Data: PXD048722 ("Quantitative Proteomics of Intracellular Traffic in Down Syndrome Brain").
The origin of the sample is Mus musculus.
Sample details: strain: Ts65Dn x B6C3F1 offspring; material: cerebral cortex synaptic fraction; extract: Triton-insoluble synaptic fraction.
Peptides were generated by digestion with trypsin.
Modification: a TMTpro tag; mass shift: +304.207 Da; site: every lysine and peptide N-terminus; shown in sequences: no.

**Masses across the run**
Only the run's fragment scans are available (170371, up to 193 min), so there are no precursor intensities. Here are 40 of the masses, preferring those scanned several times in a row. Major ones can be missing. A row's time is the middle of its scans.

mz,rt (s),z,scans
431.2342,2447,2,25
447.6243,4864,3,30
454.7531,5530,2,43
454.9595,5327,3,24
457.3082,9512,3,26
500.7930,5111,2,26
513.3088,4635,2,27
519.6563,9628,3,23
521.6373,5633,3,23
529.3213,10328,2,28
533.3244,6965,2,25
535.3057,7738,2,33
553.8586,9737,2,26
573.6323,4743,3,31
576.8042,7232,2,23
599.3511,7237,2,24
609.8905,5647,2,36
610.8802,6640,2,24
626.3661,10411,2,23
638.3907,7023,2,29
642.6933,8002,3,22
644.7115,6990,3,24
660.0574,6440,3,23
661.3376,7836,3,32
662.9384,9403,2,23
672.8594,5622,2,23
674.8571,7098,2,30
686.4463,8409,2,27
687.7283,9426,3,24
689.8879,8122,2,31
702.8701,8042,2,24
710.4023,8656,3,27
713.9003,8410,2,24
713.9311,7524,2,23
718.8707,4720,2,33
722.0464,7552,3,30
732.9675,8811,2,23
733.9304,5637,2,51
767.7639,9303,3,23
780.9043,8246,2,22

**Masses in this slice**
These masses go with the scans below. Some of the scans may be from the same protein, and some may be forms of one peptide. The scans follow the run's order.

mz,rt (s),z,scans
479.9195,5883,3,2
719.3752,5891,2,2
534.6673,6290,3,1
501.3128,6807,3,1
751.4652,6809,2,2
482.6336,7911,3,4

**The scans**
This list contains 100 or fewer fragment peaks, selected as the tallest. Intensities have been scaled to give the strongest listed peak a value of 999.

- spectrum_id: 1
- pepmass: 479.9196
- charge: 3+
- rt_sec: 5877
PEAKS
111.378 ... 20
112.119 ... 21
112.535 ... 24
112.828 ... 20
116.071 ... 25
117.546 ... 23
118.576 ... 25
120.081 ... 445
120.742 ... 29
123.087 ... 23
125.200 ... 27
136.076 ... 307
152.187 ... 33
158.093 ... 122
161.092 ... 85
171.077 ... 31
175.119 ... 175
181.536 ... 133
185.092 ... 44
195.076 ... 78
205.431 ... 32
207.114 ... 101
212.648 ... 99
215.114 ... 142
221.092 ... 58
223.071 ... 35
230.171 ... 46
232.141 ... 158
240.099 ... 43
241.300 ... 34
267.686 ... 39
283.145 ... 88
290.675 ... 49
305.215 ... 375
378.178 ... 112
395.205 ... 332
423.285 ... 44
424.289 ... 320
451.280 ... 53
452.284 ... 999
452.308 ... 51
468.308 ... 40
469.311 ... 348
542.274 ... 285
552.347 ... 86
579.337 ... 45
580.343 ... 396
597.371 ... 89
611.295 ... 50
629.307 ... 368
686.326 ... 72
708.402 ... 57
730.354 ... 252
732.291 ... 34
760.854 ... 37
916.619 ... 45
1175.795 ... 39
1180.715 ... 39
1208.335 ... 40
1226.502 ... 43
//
Annotation:
175.119: y_1 +R
232.141: y_2 +G
395.205: y_3 +Y
542.274: y_4 +F
629.307: y_5 +S
730.354: y_6 +T
452.284: b_1 +F
580.343: b_2 +Q
708.402: b_3 +Q
158.093: y_1-NH3
215.114: y_2-NH3
378.178: y_3-NH3
611.295: y_5-H2O
424.289: a_1
552.347: a_2
221.092: internal YG
120.081: immonium F
136.076: immonium Y
305.215: intact tag
Leading candidate: FQQTSFYGR
Confidence in the match: firm, 99%
Next best: none
From: Sideroflexin-5 (Sfxn5, Q925N0)

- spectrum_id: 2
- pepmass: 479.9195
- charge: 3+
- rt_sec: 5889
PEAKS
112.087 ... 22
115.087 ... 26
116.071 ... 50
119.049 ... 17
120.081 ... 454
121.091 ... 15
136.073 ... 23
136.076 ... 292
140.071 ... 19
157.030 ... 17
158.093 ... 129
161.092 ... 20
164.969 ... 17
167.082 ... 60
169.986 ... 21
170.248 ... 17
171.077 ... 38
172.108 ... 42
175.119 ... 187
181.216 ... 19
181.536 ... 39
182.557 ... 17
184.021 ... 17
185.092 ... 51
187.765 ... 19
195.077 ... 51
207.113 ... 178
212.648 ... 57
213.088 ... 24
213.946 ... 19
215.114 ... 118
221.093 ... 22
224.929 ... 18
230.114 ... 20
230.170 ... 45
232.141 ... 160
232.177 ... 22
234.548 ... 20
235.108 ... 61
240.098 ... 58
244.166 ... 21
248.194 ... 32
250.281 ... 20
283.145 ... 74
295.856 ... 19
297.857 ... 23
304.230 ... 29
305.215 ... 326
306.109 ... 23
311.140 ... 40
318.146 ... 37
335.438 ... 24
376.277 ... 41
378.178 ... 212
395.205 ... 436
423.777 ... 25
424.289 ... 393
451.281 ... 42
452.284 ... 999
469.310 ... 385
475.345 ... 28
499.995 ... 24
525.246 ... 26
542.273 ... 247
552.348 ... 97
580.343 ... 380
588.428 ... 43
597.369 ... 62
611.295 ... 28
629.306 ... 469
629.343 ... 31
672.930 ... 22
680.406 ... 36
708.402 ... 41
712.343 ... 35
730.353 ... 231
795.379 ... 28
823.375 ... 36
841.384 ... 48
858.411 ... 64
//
Same precursor as scan 1 and at about the same time. Recurring here: that scan's b_2, b_3, y_1, y_2, y_3, y_4, y_5 and y_6.
Annotation:
175.119: y_1 +R
232.141: y_2 +G
395.205: y_3 +Y
542.273: y_4 +F
629.306: y_5 +S
730.353: y_6 +T
858.411: y_7 +Q
452.284: b_1 +F
580.343: b_2 +Q
708.402: b_3 +Q
158.093: y_1-NH3
215.114: y_2-NH3
378.178: y_3-NH3
525.246: y_4-NH3
611.295: y_5-H2O
712.343: y_6-H2O
841.384: y_7-NH3
424.289: a_1
552.348: a_2
680.406: a_3
207.113: internal SF-CO
221.093: internal YG
230.114: internal QT
235.108: internal SF
283.145: internal FY-CO
311.140: internal FY
112.087: immonium R-NH3
120.081: immonium F
136.076: immonium Y
305.215: intact tag
Leading candidate: FQQTSFYGR
Confidence in the match: firm, 99%
Next best: none
From: Sideroflexin-5 (Sfxn5, Q925N0)

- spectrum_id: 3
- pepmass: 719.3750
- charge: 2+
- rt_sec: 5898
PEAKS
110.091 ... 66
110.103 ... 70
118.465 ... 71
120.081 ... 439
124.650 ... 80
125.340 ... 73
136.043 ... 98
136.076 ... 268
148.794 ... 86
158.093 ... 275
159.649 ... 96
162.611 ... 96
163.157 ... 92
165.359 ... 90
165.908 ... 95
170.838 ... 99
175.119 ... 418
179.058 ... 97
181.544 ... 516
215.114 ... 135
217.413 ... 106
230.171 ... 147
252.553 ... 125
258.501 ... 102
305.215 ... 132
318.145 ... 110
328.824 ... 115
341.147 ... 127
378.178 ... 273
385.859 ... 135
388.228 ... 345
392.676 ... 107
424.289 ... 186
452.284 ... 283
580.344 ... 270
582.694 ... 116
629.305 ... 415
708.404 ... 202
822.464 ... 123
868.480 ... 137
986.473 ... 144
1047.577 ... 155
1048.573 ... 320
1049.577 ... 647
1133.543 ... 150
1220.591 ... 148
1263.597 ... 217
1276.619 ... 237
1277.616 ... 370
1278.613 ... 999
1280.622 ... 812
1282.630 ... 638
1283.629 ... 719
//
The same neutral mass as scan 2, in a different charge state and at about the same time. Recurring here: scan 2's b_1, b_2, b_3, y_1 and y_5.
Annotation:
175.119: y_1 +R
629.305: y_5
986.473: y_8 +QQT
452.284: b_1 +F
580.344: b_2 +Q
708.404: b_3 +Q
158.093: y_1-NH3
215.114: y_2-NH3
378.178: y_3-NH3
424.289: a_1
120.081: immonium F
136.076: immonium Y
305.215: intact tag
Leading candidate: FQQTSFYGR
Confidence in the match: firm, 98%
Next best: none
From: Sideroflexin-5 (Sfxn5, Q925N0)

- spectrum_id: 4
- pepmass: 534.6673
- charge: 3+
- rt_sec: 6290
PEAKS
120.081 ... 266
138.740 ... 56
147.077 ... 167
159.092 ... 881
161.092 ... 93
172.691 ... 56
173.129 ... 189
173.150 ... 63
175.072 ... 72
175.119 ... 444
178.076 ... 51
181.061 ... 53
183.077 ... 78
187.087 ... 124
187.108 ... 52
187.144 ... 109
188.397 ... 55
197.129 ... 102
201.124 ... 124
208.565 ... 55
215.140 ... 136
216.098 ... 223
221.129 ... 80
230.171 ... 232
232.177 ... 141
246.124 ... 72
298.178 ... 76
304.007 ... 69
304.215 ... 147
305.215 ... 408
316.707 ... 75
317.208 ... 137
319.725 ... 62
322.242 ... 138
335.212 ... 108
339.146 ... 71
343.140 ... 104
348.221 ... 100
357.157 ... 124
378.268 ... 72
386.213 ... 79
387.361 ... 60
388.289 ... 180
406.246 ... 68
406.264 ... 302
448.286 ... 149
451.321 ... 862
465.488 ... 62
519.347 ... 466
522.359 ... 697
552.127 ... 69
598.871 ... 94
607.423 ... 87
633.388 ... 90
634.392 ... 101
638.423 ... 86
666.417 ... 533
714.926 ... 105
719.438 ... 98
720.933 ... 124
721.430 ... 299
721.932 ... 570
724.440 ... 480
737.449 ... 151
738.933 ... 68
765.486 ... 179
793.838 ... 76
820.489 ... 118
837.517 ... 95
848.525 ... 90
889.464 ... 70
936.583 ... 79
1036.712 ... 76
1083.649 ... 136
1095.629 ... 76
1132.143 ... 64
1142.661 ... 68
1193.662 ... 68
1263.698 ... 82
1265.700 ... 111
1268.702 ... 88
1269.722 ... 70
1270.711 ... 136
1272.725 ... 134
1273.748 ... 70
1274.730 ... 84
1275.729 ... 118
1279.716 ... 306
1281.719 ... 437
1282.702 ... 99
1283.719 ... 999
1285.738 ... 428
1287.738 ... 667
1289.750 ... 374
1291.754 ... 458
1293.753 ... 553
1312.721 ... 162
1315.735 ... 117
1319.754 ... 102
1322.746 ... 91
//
Annotation:
175.119: y_1 +R
607.423: y_2 +K
304.215: y_2(2+)
837.517: y_4 +TE
936.583: y_5 +V
1083.649: y_6 +F
598.871: y_7(2+) +L
406.264: b_1 +T
519.347: b_2 +L
666.417: b_3 +F
765.486: b_4 +V
719.438: y_3-NH3
820.489: y_4-NH3
848.525: b_5-H2O
378.268: a_1
638.423: a_3
120.081: immonium F
305.215: intact tag
Leading candidate: TLFVTEKR
Confidence in the match: firm, 99%
Next best: none
From: Sideroflexin-5 (Sfxn5, Q925N0)

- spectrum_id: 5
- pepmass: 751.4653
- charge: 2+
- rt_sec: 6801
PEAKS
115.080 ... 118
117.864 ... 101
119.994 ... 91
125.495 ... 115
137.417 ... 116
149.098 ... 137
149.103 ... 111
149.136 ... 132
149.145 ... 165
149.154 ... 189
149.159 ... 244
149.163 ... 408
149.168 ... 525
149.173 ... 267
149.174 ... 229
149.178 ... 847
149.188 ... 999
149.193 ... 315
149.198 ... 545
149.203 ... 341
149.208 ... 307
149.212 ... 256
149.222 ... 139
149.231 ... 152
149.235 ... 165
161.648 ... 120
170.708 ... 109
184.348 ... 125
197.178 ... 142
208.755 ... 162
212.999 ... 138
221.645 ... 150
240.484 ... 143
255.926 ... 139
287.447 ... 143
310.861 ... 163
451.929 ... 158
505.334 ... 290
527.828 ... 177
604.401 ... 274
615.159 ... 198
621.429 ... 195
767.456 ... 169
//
Annotation:
621.429: y_3 +KGL
505.334: b_2 +TV
604.401: b_3 +V
767.456: b_4 +Y
Leading candidate: TVVYNKGL
Confidence in the match: good, 90%
Next best: none
From: Sideroflexin-5 (Sfxn5, Q925N0)

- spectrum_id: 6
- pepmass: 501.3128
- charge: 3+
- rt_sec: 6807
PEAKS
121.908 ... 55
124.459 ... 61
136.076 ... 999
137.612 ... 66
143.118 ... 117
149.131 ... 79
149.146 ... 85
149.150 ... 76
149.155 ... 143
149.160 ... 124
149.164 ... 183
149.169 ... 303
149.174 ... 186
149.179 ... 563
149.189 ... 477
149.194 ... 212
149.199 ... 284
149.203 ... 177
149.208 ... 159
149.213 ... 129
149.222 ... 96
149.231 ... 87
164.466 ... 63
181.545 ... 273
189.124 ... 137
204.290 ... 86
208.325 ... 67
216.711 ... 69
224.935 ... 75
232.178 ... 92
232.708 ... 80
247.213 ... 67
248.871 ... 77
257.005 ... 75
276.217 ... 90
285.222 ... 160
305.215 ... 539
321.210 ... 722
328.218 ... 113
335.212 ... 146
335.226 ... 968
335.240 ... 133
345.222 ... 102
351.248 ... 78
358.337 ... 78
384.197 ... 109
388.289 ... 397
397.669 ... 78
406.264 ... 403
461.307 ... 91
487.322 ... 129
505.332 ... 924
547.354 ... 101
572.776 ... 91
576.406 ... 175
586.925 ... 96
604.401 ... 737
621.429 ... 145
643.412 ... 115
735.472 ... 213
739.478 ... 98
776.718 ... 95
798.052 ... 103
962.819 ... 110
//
The same neutral mass as scan 5, at another charge and at about the same time. Recurring here: scan 5's b_2, b_3 and y_3.
Annotation:
189.124: y_2 +GL
621.429: y_3 +K
735.472: y_4 +N
406.264: b_1 +T
505.332: b_2 +V
604.401: b_3 +V
487.322: b_2-H2O
576.406: a_3
136.076: immonium Y
305.215: intact tag
Leading candidate: TVVYNKGL
Confidence in the match: firm, 99%
Next best: none
From: Sideroflexin-5 (Sfxn5, Q925N0)

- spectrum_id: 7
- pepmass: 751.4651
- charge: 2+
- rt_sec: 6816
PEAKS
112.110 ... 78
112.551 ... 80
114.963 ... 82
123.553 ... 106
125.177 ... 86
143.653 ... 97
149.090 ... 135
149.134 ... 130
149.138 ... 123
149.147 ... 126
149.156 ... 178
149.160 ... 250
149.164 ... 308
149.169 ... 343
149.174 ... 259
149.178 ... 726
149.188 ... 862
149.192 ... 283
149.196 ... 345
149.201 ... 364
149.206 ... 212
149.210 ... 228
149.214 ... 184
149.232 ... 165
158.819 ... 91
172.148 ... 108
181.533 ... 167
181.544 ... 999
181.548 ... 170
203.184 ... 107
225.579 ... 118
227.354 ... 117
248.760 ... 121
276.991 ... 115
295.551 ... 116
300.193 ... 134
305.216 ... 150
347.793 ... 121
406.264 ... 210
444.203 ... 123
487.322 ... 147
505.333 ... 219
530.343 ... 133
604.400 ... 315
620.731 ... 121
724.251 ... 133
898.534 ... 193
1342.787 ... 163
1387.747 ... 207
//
Same neutral mass as scan 6, at another charge and at about the same time. Shared peaks include that scan's b_1, b_2 and b_3.
Annotation:
898.534: y_5
406.264: b_1 +T
505.333: b_2 +V
604.400: b_3 +V
487.322: b_2-H2O
305.216: intact tag
Leading candidate: TVVYNKGL
Confidence in the match: good, 90%
Next best: none
From: Sideroflexin-5 (Sfxn5, Q925N0)

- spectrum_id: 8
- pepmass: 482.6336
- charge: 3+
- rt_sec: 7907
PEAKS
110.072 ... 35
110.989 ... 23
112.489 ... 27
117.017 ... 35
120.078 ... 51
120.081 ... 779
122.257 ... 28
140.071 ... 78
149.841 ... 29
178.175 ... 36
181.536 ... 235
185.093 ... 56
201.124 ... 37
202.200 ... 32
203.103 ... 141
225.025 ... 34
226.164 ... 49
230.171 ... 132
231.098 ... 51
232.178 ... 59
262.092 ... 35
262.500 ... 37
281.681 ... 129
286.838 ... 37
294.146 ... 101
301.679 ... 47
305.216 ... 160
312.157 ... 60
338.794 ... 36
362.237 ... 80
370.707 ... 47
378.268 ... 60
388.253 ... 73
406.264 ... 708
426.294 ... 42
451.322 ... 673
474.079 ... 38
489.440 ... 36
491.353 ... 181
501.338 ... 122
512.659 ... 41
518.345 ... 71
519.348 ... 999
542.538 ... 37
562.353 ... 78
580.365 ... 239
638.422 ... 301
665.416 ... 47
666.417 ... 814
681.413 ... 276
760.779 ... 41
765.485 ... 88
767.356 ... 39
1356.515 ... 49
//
Relative to scan 4, this peptide measures about 156.10 Da lighter. Recurring here: that scan's b_1, b_2, b_3 and b_4. Shifted by that mass, divided by the ion's charge: that scan's y_2 to 451.322 (y_1 here), y_2(2+) to 226.164 (y_1(2+) here), y_4 to 681.413 (y_3 here).
Annotation:
451.322: y_1 +K
226.164: y_1(2+)
580.365: y_2 +E
681.413: y_3 +T
406.264: b_1 +T
519.348: b_2 +L
666.417: b_3 +F
765.485: b_4 +V
562.353: y_2-H2O
281.681: y_2-H2O(2+)
501.338: b_2-H2O
378.268: a_1
491.353: a_2
638.422: a_3
201.124: internal VT
203.103: internal TE-CO
231.098: internal TE
120.081: immonium F
305.216: intact tag
Leading candidate: TLFVTEK
Confidence in the match: firm, 99%
Next best: none
From: Sideroflexin-5 (Sfxn5, Q925N0)

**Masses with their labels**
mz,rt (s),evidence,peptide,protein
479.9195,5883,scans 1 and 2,FQQTSFYGR,Sfxn5
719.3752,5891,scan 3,FQQTSFYGR,Sfxn5
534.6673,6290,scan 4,TLFVTEKR,Sfxn5
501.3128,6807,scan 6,TVVYNKGL,Sfxn5
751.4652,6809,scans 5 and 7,TVVYNKGL,Sfxn5
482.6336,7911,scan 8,TLFVTEK,Sfxn5

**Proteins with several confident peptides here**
- Scans 1, 2, 3, 4, 5, 6, 7 and 8: 4 peptides of Sideroflexin-5 (Sfxn5, Q925N0). These scans cover residues 34-42, 54-61 and 335-342 of its 342 residues.